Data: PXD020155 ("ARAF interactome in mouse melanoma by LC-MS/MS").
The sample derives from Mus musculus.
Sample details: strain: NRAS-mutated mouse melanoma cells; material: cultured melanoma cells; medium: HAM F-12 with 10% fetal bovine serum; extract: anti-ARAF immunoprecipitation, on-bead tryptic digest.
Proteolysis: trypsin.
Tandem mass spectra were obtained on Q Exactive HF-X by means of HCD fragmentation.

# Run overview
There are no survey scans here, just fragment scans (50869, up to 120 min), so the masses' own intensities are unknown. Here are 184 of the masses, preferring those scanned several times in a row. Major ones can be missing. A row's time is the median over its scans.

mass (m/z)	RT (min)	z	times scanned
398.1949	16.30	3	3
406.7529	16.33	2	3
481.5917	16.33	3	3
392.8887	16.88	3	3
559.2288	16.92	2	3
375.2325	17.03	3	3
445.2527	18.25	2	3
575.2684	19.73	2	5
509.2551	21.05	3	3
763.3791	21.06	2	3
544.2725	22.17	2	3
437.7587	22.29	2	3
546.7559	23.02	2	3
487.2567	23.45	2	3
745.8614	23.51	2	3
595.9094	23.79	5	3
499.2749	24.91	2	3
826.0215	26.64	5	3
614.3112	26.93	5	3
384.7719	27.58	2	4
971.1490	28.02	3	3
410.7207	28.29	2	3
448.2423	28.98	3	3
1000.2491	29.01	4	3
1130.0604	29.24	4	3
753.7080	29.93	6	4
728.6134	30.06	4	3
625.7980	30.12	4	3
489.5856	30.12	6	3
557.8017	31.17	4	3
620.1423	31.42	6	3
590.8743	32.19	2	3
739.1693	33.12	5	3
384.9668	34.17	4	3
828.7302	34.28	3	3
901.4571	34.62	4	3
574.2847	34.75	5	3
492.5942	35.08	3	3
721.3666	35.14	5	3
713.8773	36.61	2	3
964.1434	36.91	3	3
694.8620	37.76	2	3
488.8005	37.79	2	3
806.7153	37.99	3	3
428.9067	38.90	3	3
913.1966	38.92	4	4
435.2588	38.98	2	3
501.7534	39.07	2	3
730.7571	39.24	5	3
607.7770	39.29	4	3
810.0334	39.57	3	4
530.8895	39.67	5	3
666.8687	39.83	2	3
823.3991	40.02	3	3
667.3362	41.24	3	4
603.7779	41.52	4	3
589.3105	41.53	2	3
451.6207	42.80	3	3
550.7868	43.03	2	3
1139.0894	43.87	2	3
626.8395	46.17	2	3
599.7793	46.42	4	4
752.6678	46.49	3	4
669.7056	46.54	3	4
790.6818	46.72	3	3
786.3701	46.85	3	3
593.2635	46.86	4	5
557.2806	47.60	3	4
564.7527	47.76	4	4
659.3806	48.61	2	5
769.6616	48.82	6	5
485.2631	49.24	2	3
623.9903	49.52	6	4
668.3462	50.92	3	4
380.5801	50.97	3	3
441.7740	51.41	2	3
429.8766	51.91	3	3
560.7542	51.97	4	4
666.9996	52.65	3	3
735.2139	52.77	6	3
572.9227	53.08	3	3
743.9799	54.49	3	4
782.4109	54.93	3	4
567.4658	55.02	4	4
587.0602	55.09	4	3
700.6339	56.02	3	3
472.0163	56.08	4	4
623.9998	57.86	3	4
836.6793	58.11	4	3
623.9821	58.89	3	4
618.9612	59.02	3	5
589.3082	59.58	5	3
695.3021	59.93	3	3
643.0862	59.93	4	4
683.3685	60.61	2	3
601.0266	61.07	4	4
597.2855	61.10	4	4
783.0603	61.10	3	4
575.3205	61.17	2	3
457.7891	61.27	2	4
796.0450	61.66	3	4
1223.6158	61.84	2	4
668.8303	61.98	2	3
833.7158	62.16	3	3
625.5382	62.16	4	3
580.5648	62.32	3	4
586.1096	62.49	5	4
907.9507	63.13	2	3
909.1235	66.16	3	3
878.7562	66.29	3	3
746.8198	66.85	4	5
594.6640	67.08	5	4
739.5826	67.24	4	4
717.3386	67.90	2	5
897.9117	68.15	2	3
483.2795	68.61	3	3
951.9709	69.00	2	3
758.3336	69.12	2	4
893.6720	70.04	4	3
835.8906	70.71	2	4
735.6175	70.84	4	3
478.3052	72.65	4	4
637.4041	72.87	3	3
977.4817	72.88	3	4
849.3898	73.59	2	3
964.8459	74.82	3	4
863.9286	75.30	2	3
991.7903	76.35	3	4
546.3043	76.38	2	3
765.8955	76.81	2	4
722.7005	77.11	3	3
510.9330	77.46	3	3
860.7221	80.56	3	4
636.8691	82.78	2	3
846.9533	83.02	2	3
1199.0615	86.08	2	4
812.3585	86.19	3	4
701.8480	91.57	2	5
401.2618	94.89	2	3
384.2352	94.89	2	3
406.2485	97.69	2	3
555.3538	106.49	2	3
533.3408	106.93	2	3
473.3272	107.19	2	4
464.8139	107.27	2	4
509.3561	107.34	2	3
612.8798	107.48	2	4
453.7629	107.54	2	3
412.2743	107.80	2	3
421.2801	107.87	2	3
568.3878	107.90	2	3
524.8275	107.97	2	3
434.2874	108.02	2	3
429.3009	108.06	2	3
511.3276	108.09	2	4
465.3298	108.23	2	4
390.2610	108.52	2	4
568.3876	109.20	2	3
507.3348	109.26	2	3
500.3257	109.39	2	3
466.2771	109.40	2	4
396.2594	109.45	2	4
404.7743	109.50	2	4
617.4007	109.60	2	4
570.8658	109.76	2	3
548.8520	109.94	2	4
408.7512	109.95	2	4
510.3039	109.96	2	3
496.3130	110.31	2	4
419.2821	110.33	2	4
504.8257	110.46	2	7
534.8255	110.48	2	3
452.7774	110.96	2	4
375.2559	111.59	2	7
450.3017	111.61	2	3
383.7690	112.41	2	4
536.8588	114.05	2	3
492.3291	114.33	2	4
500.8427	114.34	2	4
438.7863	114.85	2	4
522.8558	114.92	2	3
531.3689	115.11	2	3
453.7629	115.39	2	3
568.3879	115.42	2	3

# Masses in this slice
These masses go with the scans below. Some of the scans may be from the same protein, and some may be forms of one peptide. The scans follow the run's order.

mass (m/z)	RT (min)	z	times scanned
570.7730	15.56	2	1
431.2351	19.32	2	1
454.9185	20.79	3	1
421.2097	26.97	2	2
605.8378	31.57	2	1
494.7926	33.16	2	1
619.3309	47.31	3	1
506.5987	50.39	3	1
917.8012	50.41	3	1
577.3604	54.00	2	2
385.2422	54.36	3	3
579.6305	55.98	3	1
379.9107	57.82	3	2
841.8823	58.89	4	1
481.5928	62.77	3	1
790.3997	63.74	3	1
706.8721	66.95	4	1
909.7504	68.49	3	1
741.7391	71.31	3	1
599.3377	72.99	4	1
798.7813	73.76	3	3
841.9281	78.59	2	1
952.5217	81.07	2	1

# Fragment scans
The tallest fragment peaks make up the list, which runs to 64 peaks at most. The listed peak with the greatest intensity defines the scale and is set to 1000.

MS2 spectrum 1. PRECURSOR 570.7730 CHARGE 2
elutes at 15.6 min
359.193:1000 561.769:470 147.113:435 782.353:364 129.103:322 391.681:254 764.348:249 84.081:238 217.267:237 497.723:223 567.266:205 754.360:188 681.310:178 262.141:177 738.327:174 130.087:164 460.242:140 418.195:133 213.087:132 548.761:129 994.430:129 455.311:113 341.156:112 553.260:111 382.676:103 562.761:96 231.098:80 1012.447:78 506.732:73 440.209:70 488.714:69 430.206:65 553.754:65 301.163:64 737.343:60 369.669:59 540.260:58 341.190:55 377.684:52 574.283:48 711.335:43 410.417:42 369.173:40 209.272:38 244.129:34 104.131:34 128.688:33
Fragment annotation: 147.113 is y1 | 262.141 is y2 | 359.193 is y3 | 460.242 is y4 | 574.283 is y5 | 711.335 is y6 | 301.163 is b3 | 430.206 is b4 | 567.266 is b5 | 681.310 is b6 | 341.156 is b6++ | 782.353 is b7 | 391.681 is b7++ | 440.209 is b8++ | 994.430 is b9 | 497.723 is b9++ | 129.103 is y1-H2O | 130.087 is y1-NH3 | 244.129 is y2-H2O | 764.348 is b7-H2O | 382.676 is b7-H2O++ | 488.714 is b9-H2O++ | 754.360 is a7 | 561.769 is p-H2O++ | 213.087 is internal PD | 84.081 is imm(K-NH3)
Ranking:
- SGREHNTPDK | high
Protein: HECT domain E3 ubiquitin protein ligase 4 (Hectd4, E9Q2E4)

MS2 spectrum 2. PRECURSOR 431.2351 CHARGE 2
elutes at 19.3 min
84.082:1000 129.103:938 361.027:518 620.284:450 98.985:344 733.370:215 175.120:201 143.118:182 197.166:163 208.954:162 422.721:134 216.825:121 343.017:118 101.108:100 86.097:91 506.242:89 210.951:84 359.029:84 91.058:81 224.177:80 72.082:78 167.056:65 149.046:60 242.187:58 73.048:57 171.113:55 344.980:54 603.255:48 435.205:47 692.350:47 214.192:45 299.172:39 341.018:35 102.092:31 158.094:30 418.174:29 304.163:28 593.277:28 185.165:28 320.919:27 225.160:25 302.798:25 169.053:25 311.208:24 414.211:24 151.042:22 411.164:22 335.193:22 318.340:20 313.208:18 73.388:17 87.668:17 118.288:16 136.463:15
Fragment annotation: 175.120 is y1 | 304.163 is y2 | 435.205 is y3 | 506.242 is y4 | 620.284 is y5 | 733.370 is y6 | 242.187 is b2 | 158.094 is y1-NH3 | 418.174 is y3-NH3 | 603.255 is y5-NH3 | 224.177 is b2-H2O | 225.160 is b2-NH3 | 101.108 is a1 | 214.192 is a2 | 422.721 is p-NH3++ | 299.172 is internal LNA | 84.082 is imm(K-NH3) | 86.097 is imm(L/I)
Ranking:
- KLNAMER | high
Protein: HECT domain E3 ubiquitin protein ligase 4 (Hectd4, E9Q2E4)

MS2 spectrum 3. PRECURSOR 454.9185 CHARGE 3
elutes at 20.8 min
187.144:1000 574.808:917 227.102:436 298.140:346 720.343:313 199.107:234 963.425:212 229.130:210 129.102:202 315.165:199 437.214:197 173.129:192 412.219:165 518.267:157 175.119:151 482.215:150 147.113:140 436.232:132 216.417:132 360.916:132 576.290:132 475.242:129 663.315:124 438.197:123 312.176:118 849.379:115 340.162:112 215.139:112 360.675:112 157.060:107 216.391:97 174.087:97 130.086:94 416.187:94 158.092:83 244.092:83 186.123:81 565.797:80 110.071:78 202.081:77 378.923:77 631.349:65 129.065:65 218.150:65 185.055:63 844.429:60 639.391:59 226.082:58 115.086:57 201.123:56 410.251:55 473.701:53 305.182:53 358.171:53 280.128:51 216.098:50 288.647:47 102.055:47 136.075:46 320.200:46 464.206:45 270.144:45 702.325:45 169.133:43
Fragment annotation: 147.113 is y1 | 218.150 is y2 | 305.182 is y3 | 518.267 is y9++ | 574.808 is y10++ | 631.349 is y11++ | 215.139 is b2 | 129.102 is y1-H2O | 130.086 is y1-NH3 | 201.123 is y2-NH3 | 565.797 is y10-H2O++ | 187.144 is a2 | 315.165 is internal KEG | 102.055 is imm(E)
Ranking:
- TILMRKEGESAK | high
Protein: HECT domain E3 ubiquitin protein ligase 4 (Hectd4, E9Q2E4)
Probable co-eluting peptide: NSSINEGSTYHR, charge 3, m/z 455.54; its peaks: 175.119 is y1 | 202.081 is b2 | 312.176 is y2 | 475.242 is y3 | 576.290 is y4 | 720.343 is y6 | 849.379 is y7 | 963.425 is y8

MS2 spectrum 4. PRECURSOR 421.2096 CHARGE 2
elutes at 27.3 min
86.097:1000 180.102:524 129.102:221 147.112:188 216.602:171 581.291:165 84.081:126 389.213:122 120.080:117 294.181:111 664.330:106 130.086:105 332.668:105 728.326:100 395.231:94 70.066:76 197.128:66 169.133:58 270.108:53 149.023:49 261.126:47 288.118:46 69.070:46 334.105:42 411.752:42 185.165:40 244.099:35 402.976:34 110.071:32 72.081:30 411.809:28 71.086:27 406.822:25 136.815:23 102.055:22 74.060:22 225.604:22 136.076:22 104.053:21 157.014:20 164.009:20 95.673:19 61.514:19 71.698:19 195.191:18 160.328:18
Fragment annotation: 147.112 is y1 | 294.181 is y2 | 395.231 is y3 | 581.291 is y5 | 728.326 is y6 | 261.126 is b2 | 129.102 is y1-H2O | 130.086 is y1-NH3 | 664.330 is y6-CH4SO | 197.128 is b2-CH4SO | 389.213 is p-CH4SO++ | 270.108 is internal GET-H2O | 288.118 is internal GET | 334.105 is internal M[Oxidation]GE | 74.060 is imm(T) | 84.081 is imm(K-NH3) | 86.097 is imm(L/I) | 102.055 is imm(E) | 104.053 is imm(M) | 120.080 is imm(F)
Ranking:
- IM[Oxidation]GETFK | high
Protein: HECT domain E3 ubiquitin protein ligase 4 (Hectd4, E9Q2E4)

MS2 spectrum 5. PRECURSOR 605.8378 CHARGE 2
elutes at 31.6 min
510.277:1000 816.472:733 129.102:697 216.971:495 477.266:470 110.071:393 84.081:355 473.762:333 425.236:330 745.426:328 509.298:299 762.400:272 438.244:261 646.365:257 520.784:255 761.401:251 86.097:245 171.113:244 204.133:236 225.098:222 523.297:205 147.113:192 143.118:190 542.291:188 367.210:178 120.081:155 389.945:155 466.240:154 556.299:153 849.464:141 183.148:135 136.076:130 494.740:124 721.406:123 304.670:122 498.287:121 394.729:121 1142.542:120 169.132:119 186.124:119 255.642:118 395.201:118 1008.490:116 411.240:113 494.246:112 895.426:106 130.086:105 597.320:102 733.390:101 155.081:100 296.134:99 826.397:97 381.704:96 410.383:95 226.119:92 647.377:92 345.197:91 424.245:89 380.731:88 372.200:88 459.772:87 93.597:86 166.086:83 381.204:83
Fragment annotation: 166.086 is y1 | 646.365 is y5 | 745.426 is y6 | 816.472 is y7 | 477.266 is y8++ | 520.784 is y9++ | 556.299 is y10++ | 171.113 is b2 | 395.201 is b4 | 466.240 is b5 | 721.406 is b7 | 849.464 is b8 | 425.236 is b8++ | 473.762 is b9++ | 523.297 is b10++ | 143.118 is a2 | 367.210 is a4 | 438.244 is a5 | 597.320 is p-NH3++ | 296.134 is internal ASH | 110.071 is imm(H) | 120.081 is imm(F)
Ranking:
- VASHAVRQPVF | high
Protein: HECT domain E3 ubiquitin protein ligase 4 (Hectd4, E9Q2E4)

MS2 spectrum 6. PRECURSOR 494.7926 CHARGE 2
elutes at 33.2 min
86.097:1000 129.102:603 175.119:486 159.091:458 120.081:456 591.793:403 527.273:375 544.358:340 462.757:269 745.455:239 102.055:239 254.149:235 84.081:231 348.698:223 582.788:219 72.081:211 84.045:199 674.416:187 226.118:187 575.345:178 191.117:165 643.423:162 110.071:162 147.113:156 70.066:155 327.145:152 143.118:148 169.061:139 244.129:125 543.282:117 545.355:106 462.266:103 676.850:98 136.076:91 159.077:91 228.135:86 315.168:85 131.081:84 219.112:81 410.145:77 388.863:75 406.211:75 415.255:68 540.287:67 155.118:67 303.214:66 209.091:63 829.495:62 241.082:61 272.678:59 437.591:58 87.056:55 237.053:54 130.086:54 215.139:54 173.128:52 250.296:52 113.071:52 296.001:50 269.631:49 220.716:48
Fragment annotation: 175.119 is y1 | 462.266 is y4 | 575.345 is y5 | 674.416 is y6 | 745.455 is y7 | 244.129 is b2 | 315.168 is b3 | 226.118 is b2-H2O | 72.081 is imm(V) | 84.081 is imm(K-NH3) | 86.097 is imm(L/I)
Ranking:
- DKAVLSSLR | high
Protein: a variant or close relative of HECT domain E3 ubiquitin protein ligase 4 (Hectd4, E9Q2E4)

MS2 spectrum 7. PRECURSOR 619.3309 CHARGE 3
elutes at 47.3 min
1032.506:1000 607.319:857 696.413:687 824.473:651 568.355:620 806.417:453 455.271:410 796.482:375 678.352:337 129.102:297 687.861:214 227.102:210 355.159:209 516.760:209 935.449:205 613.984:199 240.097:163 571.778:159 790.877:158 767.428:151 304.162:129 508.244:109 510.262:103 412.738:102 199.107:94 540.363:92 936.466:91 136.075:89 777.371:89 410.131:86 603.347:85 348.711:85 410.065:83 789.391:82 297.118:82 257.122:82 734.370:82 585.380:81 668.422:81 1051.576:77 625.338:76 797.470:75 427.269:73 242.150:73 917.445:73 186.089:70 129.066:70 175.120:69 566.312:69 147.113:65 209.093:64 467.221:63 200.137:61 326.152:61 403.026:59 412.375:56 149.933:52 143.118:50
Fragment annotation: 175.120 is y1 | 510.262 is y4 | 607.319 is y5 | 304.162 is y5++ | 678.352 is y6 | 806.417 is y7 | 935.449 is y8 | 1032.506 is y9 | 516.760 is y9++ | 455.271 is b4 | 568.355 is b5 | 696.413 is b6 | 348.711 is b6++ | 824.473 is b7 | 412.738 is b7++ | 625.338 is b11++ | 789.391 is y7-NH3 | 917.445 is y8-H2O | 508.244 is y9-NH3++ | 571.778 is y10-H2O++ | 540.363 is a5 | 668.422 is a6 | 796.482 is a7 | 186.089 is internal QG | 199.107 is internal PE-CO | 209.093 is internal PE-H2O | 227.102 is internal PE | 242.150 is internal LQ | 257.122 is internal QQ | 355.159 is internal QPE
Ranking:
- RQGLLQQPEQAPFTSR | high
Protein: HECT domain E3 ubiquitin protein ligase 4 (Hectd4, E9Q2E4)

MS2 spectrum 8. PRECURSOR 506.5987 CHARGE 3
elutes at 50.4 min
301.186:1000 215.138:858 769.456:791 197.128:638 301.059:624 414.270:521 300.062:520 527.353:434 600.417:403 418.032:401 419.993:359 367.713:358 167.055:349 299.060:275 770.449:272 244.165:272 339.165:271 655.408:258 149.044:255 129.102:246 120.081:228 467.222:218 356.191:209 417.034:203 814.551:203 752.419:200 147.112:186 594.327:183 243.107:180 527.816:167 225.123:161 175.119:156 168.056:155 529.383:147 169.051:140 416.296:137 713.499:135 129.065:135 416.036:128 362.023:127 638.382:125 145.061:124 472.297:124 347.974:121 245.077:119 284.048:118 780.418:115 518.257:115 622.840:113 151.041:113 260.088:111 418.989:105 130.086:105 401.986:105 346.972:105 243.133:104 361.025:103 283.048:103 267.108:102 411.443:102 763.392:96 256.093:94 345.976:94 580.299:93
Fragment annotation: 175.119 is y1 | 416.296 is y3 | 529.383 is y4 | 600.417 is y5 | 713.499 is y6 | 814.551 is y7 | 472.297 is y8++ | 594.327 is y10++ | 622.840 is y11++ | 527.816 is y9-H2O++ | 256.093 is b3-H2O
Ranking:
- EGSGDEETLALLKR | fairly high
Protein: HECT domain E3 ubiquitin protein ligase 4 (Hectd4, E9Q2E4)
Probable co-eluting peptide: ELNQLLGPK, charge 2, m/z 506.30; its peaks: 147.112 is y1 | 243.133 is b2 | 244.165 is y2 | 301.186 is y3 | 414.270 is y4 | 527.353 is y5 | 655.408 is y6 | 769.456 is y7

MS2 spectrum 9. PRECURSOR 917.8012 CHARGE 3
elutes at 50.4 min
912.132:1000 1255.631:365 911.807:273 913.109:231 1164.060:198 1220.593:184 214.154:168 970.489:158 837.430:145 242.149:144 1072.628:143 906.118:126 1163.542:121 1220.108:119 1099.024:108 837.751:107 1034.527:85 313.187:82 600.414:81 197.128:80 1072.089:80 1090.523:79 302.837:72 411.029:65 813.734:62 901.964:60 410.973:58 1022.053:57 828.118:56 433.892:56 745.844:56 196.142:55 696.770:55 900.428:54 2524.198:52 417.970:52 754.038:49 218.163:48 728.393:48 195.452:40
Fragment annotation: 600.414 is y5 | 1072.628 is y9 | 837.430 is y15++ | 901.964 is y16++ | 970.489 is y17++ | 1034.527 is y18++ | 1099.024 is y19++ | 1220.108 is y21++ | 813.734 is y21+++ | 1255.631 is y22++ | 242.149 is b2 | 313.187 is b3 | 1090.523 is y19-NH3++ | 745.844 is b13-NH3++ | 214.154 is a2 | 911.807 is p-H2O+++ | 912.132 is p-NH3+++
Ranking:
- QLALEEQHEREGSGDEETLALLKR | fairly high
Protein: HECT domain E3 ubiquitin protein ligase 4 (Hectd4, E9Q2E4)

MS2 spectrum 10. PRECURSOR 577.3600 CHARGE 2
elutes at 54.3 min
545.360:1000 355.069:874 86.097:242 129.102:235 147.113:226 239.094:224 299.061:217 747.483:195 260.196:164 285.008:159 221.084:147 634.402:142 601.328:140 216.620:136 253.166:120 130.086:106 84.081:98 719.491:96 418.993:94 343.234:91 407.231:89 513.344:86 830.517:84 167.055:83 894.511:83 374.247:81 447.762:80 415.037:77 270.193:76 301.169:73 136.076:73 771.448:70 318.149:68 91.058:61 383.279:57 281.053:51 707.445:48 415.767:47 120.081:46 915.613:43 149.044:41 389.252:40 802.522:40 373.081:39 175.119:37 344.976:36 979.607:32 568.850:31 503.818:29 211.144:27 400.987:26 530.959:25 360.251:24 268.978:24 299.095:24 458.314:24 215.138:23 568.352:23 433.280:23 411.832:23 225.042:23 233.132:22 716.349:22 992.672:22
Fragment annotation: 147.113 is y1 | 260.196 is y2 | 407.231 is y3 | 771.448 is y7 | 270.193 is b2 | 383.279 is b3 | 634.402 is b6 | 747.483 is b7 | 374.247 is b7++ | 894.511 is b8 | 447.762 is b8++ | 129.102 is y1-H2O | 130.086 is y1-NH3 | 343.234 is y3-CH4SO | 707.445 is y7-CH4SO | 253.166 is b2-NH3 | 830.517 is b8-CH4SO | 719.491 is a7 | 545.360 is p-CH4SO++ | 568.352 is p-H2O++ | 568.850 is p-NH3++ | 318.149 is internal GIM[Oxidation] | 84.081 is imm(K-NH3) | 86.097 is imm(L/I)
Ranking:
- IRLPPGIM[Oxidation]IK | high
Protein: HECT domain E3 ubiquitin protein ligase 4 (Hectd4, E9Q2E4)

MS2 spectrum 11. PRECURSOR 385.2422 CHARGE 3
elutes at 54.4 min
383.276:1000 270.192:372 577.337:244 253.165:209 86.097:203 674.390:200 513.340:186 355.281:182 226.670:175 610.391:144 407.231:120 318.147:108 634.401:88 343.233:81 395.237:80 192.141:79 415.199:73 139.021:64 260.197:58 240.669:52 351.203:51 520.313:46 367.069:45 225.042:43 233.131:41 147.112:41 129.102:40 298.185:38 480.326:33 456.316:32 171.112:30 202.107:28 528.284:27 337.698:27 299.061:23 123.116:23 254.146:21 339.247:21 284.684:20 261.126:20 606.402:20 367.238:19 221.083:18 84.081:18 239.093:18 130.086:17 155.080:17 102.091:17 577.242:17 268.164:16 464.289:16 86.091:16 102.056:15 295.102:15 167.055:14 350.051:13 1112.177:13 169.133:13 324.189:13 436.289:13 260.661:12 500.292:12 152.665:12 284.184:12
Same neutral mass as scan 10, at another charge and at about the same time. The peaks in common include scan 10's b2, b3, b6, y1, y2 and y3.
Fragment annotation: 147.112 is y1 | 260.197 is y2 | 407.231 is y3 | 520.313 is y4 | 260.661 is y4++ | 577.337 is y5 | 674.390 is y6 | 337.698 is y6++ | 270.192 is b2 | 383.276 is b3 | 192.141 is b3++ | 480.326 is b4 | 240.669 is b4++ | 634.401 is b6 | 129.102 is y1-H2O | 130.086 is y1-NH3 | 343.233 is y3-CH4SO | 456.316 is y4-CH4SO | 513.340 is y5-CH4SO | 610.391 is y6-CH4SO | 253.165 is b2-NH3 | 355.281 is a3 | 155.080 is internal PG | 171.112 is internal GI | 233.131 is internal IM[Oxidation]-CO | 261.126 is internal IM[Oxidation] | 268.164 is internal PGI | 318.147 is internal GIM[Oxidation] | 415.199 is internal PGIM[Oxidation] | 528.284 is internal PGIM[Oxidation]I | 84.081 is imm(K-NH3) | 86.097 is imm(L/I)
Ranking:
- IRLPPGIM[Oxidation]IK | high
Protein: HECT domain E3 ubiquitin protein ligase 4 (Hectd4, E9Q2E4)

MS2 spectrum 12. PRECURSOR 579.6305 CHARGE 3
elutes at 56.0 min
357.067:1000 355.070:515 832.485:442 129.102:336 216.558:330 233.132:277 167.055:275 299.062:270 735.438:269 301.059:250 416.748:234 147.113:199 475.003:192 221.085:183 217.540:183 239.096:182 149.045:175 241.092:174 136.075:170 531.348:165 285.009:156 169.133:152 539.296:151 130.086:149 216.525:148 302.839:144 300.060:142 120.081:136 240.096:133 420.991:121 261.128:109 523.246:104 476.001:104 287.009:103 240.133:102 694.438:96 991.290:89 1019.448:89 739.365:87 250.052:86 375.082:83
Fragment annotation: 147.113 is y1 | 531.348 is y5 | 735.438 is y7 | 832.485 is y8 | 416.748 is y8++ | 261.128 is b2 | 129.102 is y1-H2O | 130.086 is y1-NH3 | 233.132 is a2 | 120.081 is imm(F)
Ranking:
- M[Oxidation]LEEKEEPGFLTGLK | fairly high
Protein: HECT domain E3 ubiquitin protein ligase 4 (Hectd4, E9Q2E4)

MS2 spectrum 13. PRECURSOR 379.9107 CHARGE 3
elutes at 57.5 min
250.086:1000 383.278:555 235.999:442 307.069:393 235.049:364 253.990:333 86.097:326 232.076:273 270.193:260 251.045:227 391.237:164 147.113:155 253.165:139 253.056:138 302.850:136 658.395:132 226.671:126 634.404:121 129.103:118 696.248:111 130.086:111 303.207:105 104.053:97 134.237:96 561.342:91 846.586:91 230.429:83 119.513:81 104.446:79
Relative to scan 11, this peptide measures about 15.99 Da lighter. The peaks in common include scan 11's b2, b3, b6 and y1. Shifted by that mass: scan 11's y3 to 391.237, y5 to 561.342, y6 to 658.395.
Fragment annotation: 147.113 is y1 | 391.237 is y3 | 561.342 is y5 | 658.395 is y6 | 270.193 is b2 | 383.278 is b3 | 634.404 is b6 | 129.103 is y1-H2O | 130.086 is y1-NH3 | 253.165 is b2-NH3 | 86.097 is imm(L/I) | 104.053 is imm(M)
Ranking:
- IRLPPGIMIK | high
Protein: HECT domain E3 ubiquitin protein ligase 4 (Hectd4, E9Q2E4)

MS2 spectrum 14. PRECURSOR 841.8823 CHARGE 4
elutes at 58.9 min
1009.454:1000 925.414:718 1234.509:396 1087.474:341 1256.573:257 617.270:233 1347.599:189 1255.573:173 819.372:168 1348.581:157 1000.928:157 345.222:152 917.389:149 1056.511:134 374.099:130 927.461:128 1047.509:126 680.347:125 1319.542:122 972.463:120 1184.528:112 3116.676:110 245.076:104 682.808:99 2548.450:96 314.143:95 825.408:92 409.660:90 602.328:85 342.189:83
Fragment annotation: 345.222 is y3 | 819.372 is y16++ | 925.414 is y18++ | 617.270 is y18+++ | 1009.454 is y20++ | 680.347 is b6 | 972.463 is b8 | 1087.474 is b9 | 1234.509 is b10 | 1347.599 is b11 | 1000.928 is y20-NH3++ | 825.408 is b7-H2O | 245.076 is internal ED
Ranking:
- HIVSWGYEDM[Oxidation]LPAPDSNTGSSSENKDADLGR | fairly high
Protein: HECT domain E3 ubiquitin protein ligase 4 (Hectd4, E9Q2E4)

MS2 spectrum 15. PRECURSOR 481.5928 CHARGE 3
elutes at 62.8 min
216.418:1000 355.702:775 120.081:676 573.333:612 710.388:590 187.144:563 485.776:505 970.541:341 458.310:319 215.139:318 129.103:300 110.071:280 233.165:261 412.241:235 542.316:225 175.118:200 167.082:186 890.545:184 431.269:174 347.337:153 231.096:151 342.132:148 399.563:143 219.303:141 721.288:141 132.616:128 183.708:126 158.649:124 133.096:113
Fragment annotation: 175.118 is y1 | 458.310 is y4 | 573.333 is y5 | 710.388 is y6 | 355.702 is y6++ | 412.241 is y7++ | 970.541 is y8 | 485.776 is y8++ | 542.316 is y9++ | 342.132 is b3-H2O | 231.096 is a2 | 187.144 is internal TI-CO | 215.139 is internal TI | 110.071 is imm(H) | 120.081 is imm(F)
Ranking:
- EETIFLHDGLIR | high
Protein: HECT domain E3 ubiquitin protein ligase 4 (Hectd4, E9Q2E4)

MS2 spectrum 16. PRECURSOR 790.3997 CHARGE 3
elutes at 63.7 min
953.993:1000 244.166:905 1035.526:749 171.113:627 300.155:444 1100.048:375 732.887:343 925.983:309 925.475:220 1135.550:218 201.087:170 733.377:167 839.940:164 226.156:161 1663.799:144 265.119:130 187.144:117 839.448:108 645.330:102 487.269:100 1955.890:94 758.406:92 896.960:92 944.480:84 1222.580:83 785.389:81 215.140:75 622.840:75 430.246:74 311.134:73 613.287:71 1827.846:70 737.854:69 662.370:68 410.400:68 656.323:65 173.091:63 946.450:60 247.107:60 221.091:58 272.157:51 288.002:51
Fragment annotation: 244.166 is y2 | 430.246 is y3 | 487.269 is y4 | 645.330 is y6 | 758.406 is y7 | 622.840 is y12++ | 732.887 is y14++ | 839.940 is y16++ | 896.960 is y17++ | 925.475 is y18++ | 953.993 is y19++ | 1035.526 is y20++ | 1100.048 is y21++ | 1135.550 is y22++ | 171.113 is b2 | 300.155 is b3 | 226.156 is y2-H2O | 272.157 is a3 | 173.091 is internal AE-CO | 187.144 is internal TL-CO | 201.087 is internal AE | 215.140 is internal TL | 221.091 is internal YG | 925.983 is y18++ iso1
Ranking:
- VAEYGGNTLGYGSRSVLGTGWPK | high
Protein: HECT domain E3 ubiquitin protein ligase 4 (Hectd4, E9Q2E4)

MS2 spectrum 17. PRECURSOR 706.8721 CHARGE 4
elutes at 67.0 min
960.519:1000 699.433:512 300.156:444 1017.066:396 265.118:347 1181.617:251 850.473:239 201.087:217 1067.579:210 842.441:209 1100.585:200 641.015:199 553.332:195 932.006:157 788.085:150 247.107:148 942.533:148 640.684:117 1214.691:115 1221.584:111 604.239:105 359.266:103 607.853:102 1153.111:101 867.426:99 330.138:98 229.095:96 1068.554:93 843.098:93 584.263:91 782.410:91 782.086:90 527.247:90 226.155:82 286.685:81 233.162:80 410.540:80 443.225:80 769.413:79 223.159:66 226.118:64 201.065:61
Against scan 16, the neutral mass is about 455.28 Da heavier. Recurring here: scan 16's b3. Moved by the same mass, divided by the ion's charge: that scan's y2 to 699.433 (y6 here), y4 to 942.533 (y8 here), y12++ to 850.473 (y16++ here), y14++ to 960.519 (y18++ here), y16++ to 1067.579 (y20++ here).
Fragment annotation: 359.266 is y3 | 699.433 is y6 | 942.533 is y8 | 850.473 is y16++ | 932.006 is y17++ | 960.519 is y18++ | 640.684 is y18+++ | 1017.066 is y19++ | 1067.579 is y20++ | 1153.111 is y22++ | 1181.617 is y23++ | 788.085 is y23+++ | 842.441 is y24+++ | 300.156 is b3 | 201.087 is internal AE | 226.155 is internal PK | 330.138 is internal GGNT | 553.332 is internal PKDLV | 641.015 is y18+++ iso1
Ranking:
- VAEYGGNTLGYGSRSVLGTGWPKDLVK | fairly high
Protein: HECT domain E3 ubiquitin protein ligase 4 (Hectd4, E9Q2E4)

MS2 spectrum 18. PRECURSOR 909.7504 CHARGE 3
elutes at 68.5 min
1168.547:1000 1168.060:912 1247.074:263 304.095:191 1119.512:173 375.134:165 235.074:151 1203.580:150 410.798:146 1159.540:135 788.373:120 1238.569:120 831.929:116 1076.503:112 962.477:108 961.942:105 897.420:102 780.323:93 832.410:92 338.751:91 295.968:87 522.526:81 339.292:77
Fragment annotation: 831.929 is y14++ | 897.420 is y15++ | 961.942 is y16++ | 1119.512 is y19++ | 1168.060 is y20++ | 1203.580 is y21++ | 1247.074 is y22++ | 235.074 is b2 | 1159.540 is y20-NH3++ | 1238.569 is y22-NH3++ | 304.095 is b3-H2O | 375.134 is b4-H2O
Ranking:
- SM[Oxidation]SAPSDLEMIGNEDLEFTRANQR | fairly high
Protein: HECT domain E3 ubiquitin protein ligase 4 (Hectd4, E9Q2E4)

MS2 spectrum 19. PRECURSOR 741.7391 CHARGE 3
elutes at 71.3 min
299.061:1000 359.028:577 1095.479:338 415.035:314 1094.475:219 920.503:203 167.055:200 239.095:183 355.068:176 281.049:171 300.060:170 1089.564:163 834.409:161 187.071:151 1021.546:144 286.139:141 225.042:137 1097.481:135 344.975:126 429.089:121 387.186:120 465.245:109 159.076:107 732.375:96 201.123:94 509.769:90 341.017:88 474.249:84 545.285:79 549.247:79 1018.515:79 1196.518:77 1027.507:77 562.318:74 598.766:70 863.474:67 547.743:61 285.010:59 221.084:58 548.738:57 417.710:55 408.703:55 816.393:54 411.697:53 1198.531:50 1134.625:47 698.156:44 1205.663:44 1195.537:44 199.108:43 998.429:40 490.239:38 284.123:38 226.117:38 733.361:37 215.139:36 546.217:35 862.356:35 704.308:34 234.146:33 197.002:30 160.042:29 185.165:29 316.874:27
Fragment annotation: 562.318 is y5 | 863.474 is y8 | 920.503 is y9 | 1021.546 is y10 | 1134.625 is y11 | 1205.663 is y12 | 733.361 is b7 | 834.409 is b8 | 417.710 is b8++ | 474.249 is b9++ | 1018.515 is b10 | 509.769 is b10++ | 1089.564 is b11 | 545.285 is b11++ | 816.393 is b8-H2O | 408.703 is b8-H2O++ | 465.245 is b9-H2O++
Ranking:
- YRASPSATLAALTGSTISNTLK | fairly high
Protein: HECT domain E3 ubiquitin protein ligase 4 (Hectd4, E9Q2E4)

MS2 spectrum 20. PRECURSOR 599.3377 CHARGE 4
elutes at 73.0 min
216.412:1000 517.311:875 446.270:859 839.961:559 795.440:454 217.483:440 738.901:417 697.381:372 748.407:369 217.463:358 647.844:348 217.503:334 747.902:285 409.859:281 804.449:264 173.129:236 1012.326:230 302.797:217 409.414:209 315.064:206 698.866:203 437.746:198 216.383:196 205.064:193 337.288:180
Fragment annotation: 446.270 is y4 | 517.311 is y5 | 647.844 is b11++ | 697.381 is b12++ | 747.902 is b13++ | 804.449 is b14++ | 839.961 is b15++ | 738.901 is b13-H2O++ | 795.440 is b14-H2O++ | 173.129 is a2 | 748.407 is b13++ iso1
Ranking:
- SLM[Oxidation]NRAELLLHVTIAAQAGLTR | fairly high
Protein: HECT domain E3 ubiquitin protein ligase 4 (Hectd4, E9Q2E4)

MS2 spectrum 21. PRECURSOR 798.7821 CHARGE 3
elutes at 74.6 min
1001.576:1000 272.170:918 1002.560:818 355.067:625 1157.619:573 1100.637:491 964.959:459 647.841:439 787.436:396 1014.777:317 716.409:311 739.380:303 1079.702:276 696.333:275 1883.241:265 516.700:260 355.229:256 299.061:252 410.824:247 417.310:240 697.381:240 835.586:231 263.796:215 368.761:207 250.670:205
Fragment annotation: 716.409 is y7 | 787.436 is y8 | 1001.576 is y10 | 1100.637 is y11 | 1157.619 is b10 | 647.841 is b11++ | 697.381 is b12++ | 739.380 is b13-NH3++
Ranking:
- SLM[Oxidation]NRAELLLHVTIAAQAGLTR | low
Protein: HECT domain E3 ubiquitin protein ligase 4 (Hectd4, E9Q2E4), if the peptide is right

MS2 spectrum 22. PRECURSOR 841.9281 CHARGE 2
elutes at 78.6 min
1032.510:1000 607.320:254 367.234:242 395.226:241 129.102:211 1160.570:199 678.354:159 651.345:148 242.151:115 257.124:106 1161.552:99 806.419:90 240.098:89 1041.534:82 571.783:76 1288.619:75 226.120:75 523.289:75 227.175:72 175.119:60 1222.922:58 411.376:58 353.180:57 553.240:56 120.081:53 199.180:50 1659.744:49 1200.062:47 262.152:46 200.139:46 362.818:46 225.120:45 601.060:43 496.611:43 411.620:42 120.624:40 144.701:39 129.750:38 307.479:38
Compared with scan 7, this peptide measures about 173.13 Da lighter. Recurring here: scan 7's y1, y5, y6, y7 and y9. Shifted by that mass: that scan's b5 to 395.226 (b4 here), b6 to 523.289 (b5 here), b7 to 651.345 (b6 here).
Fragment annotation: 175.119 is y1 | 262.152 is y2 | 607.320 is y5 | 678.354 is y6 | 806.419 is y7 | 1032.510 is y9 | 1160.570 is y10 | 1288.619 is y11 | 395.226 is b4 | 523.289 is b5 | 651.345 is b6 | 571.783 is y10-H2O++ | 367.234 is a4 | 199.180 is internal LL-CO | 226.120 is internal QP | 227.175 is internal LL | 242.151 is internal LQ | 257.124 is internal QQ | 120.081 is imm(F)
Ranking:
- [Gln->pyro-Glu]-QGLLQQPEQAPFTSR | high
Protein: HECT domain E3 ubiquitin protein ligase 4 (Hectd4, E9Q2E4)

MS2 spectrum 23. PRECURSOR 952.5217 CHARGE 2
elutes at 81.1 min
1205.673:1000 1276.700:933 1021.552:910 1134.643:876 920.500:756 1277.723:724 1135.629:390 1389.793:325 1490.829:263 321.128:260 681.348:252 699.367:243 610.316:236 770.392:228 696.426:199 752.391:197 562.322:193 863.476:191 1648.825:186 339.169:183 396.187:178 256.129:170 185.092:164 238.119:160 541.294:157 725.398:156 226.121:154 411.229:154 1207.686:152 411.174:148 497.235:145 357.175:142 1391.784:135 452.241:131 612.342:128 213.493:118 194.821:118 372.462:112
Compared with scan 19, this peptide measures about 319.17 Da lighter. Shared peaks include that scan's y5, y8, y9, y10, y11 and y12. Moved by the same mass: that scan's b11 to 770.392 (b9 here).
Fragment annotation: 562.322 is y5 | 863.476 is y8 | 920.500 is y9 | 1021.552 is y10 | 1134.643 is y11 | 1205.673 is y12 | 1276.700 is y13 | 1389.793 is y14 | 1490.829 is y15 | 256.129 is b3 | 699.367 is b8 | 770.392 is b9 | 238.119 is b3-H2O | 396.187 is b5-H2O | 497.235 is b6-H2O | 610.316 is b7-H2O | 681.348 is b8-H2O | 752.391 is b9-H2O | 185.092 is internal SP | 357.175 is internal PSAT | 541.294 is internal PSATLA
Ranking:
- ASPSATLAALTGSTISNTLK | high
Protein: HECT domain E3 ubiquitin protein ligase 4 (Hectd4, E9Q2E4)

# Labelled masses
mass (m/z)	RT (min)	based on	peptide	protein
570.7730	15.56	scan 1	SGREHNTPDK	Hectd4
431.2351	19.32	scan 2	KLNAMER	Hectd4
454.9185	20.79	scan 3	TILMRKEGESAK	Hectd4
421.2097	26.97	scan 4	IM[Oxidation]GETFK	Hectd4
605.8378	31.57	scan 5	VASHAVRQPVF	Hectd4
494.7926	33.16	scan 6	DKAVLSSLR	a variant or close relative of Hectd4
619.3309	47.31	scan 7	RQGLLQQPEQAPFTSR	Hectd4
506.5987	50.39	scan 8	EGSGDEETLALLKR	Hectd4
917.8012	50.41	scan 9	QLALEEQHEREGSGDEETLALLKR	Hectd4
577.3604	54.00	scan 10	IRLPPGIM[Oxidation]IK	Hectd4
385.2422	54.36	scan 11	IRLPPGIM[Oxidation]IK	Hectd4
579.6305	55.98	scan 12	M[Oxidation]LEEKEEPGFLTGLK	Hectd4
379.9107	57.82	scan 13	IRLPPGIMIK	Hectd4
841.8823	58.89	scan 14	HIVSWGYEDM[Oxidation]LPAPDSNTGSSSENKDADLGR	Hectd4
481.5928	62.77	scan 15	EETIFLHDGLIR	Hectd4
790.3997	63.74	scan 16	VAEYGGNTLGYGSRSVLGTGWPK	Hectd4
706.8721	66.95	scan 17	VAEYGGNTLGYGSRSVLGTGWPKDLVK	Hectd4
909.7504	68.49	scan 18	SM[Oxidation]SAPSDLEMIGNEDLEFTRANQR	Hectd4
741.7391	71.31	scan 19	YRASPSATLAALTGSTISNTLK	Hectd4
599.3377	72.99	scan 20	SLM[Oxidation]NRAELLLHVTIAAQAGLTR	Hectd4
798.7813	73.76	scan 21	SLM[Oxidation]NRAELLLHVTIAAQAGLTR (uncertain)	Hectd4, if the peptide is right
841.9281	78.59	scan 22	[Gln->pyro-Glu]-QGLLQQPEQAPFTSR	Hectd4
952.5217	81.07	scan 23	ASPSATLAALTGSTISNTLK	Hectd4

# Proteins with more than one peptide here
- Scans 1, 2, 3, 4, 5, 6, 7, 8, 9, 10, 11, 12, 13, 14, 15, 16, 17, 18, 19, 20, 22 and 23: 20 peptides of HECT domain E3 ubiquitin protein ligase 4 (Hectd4, E9Q2E4) or of its close relatives. Scan 21 may belong here too.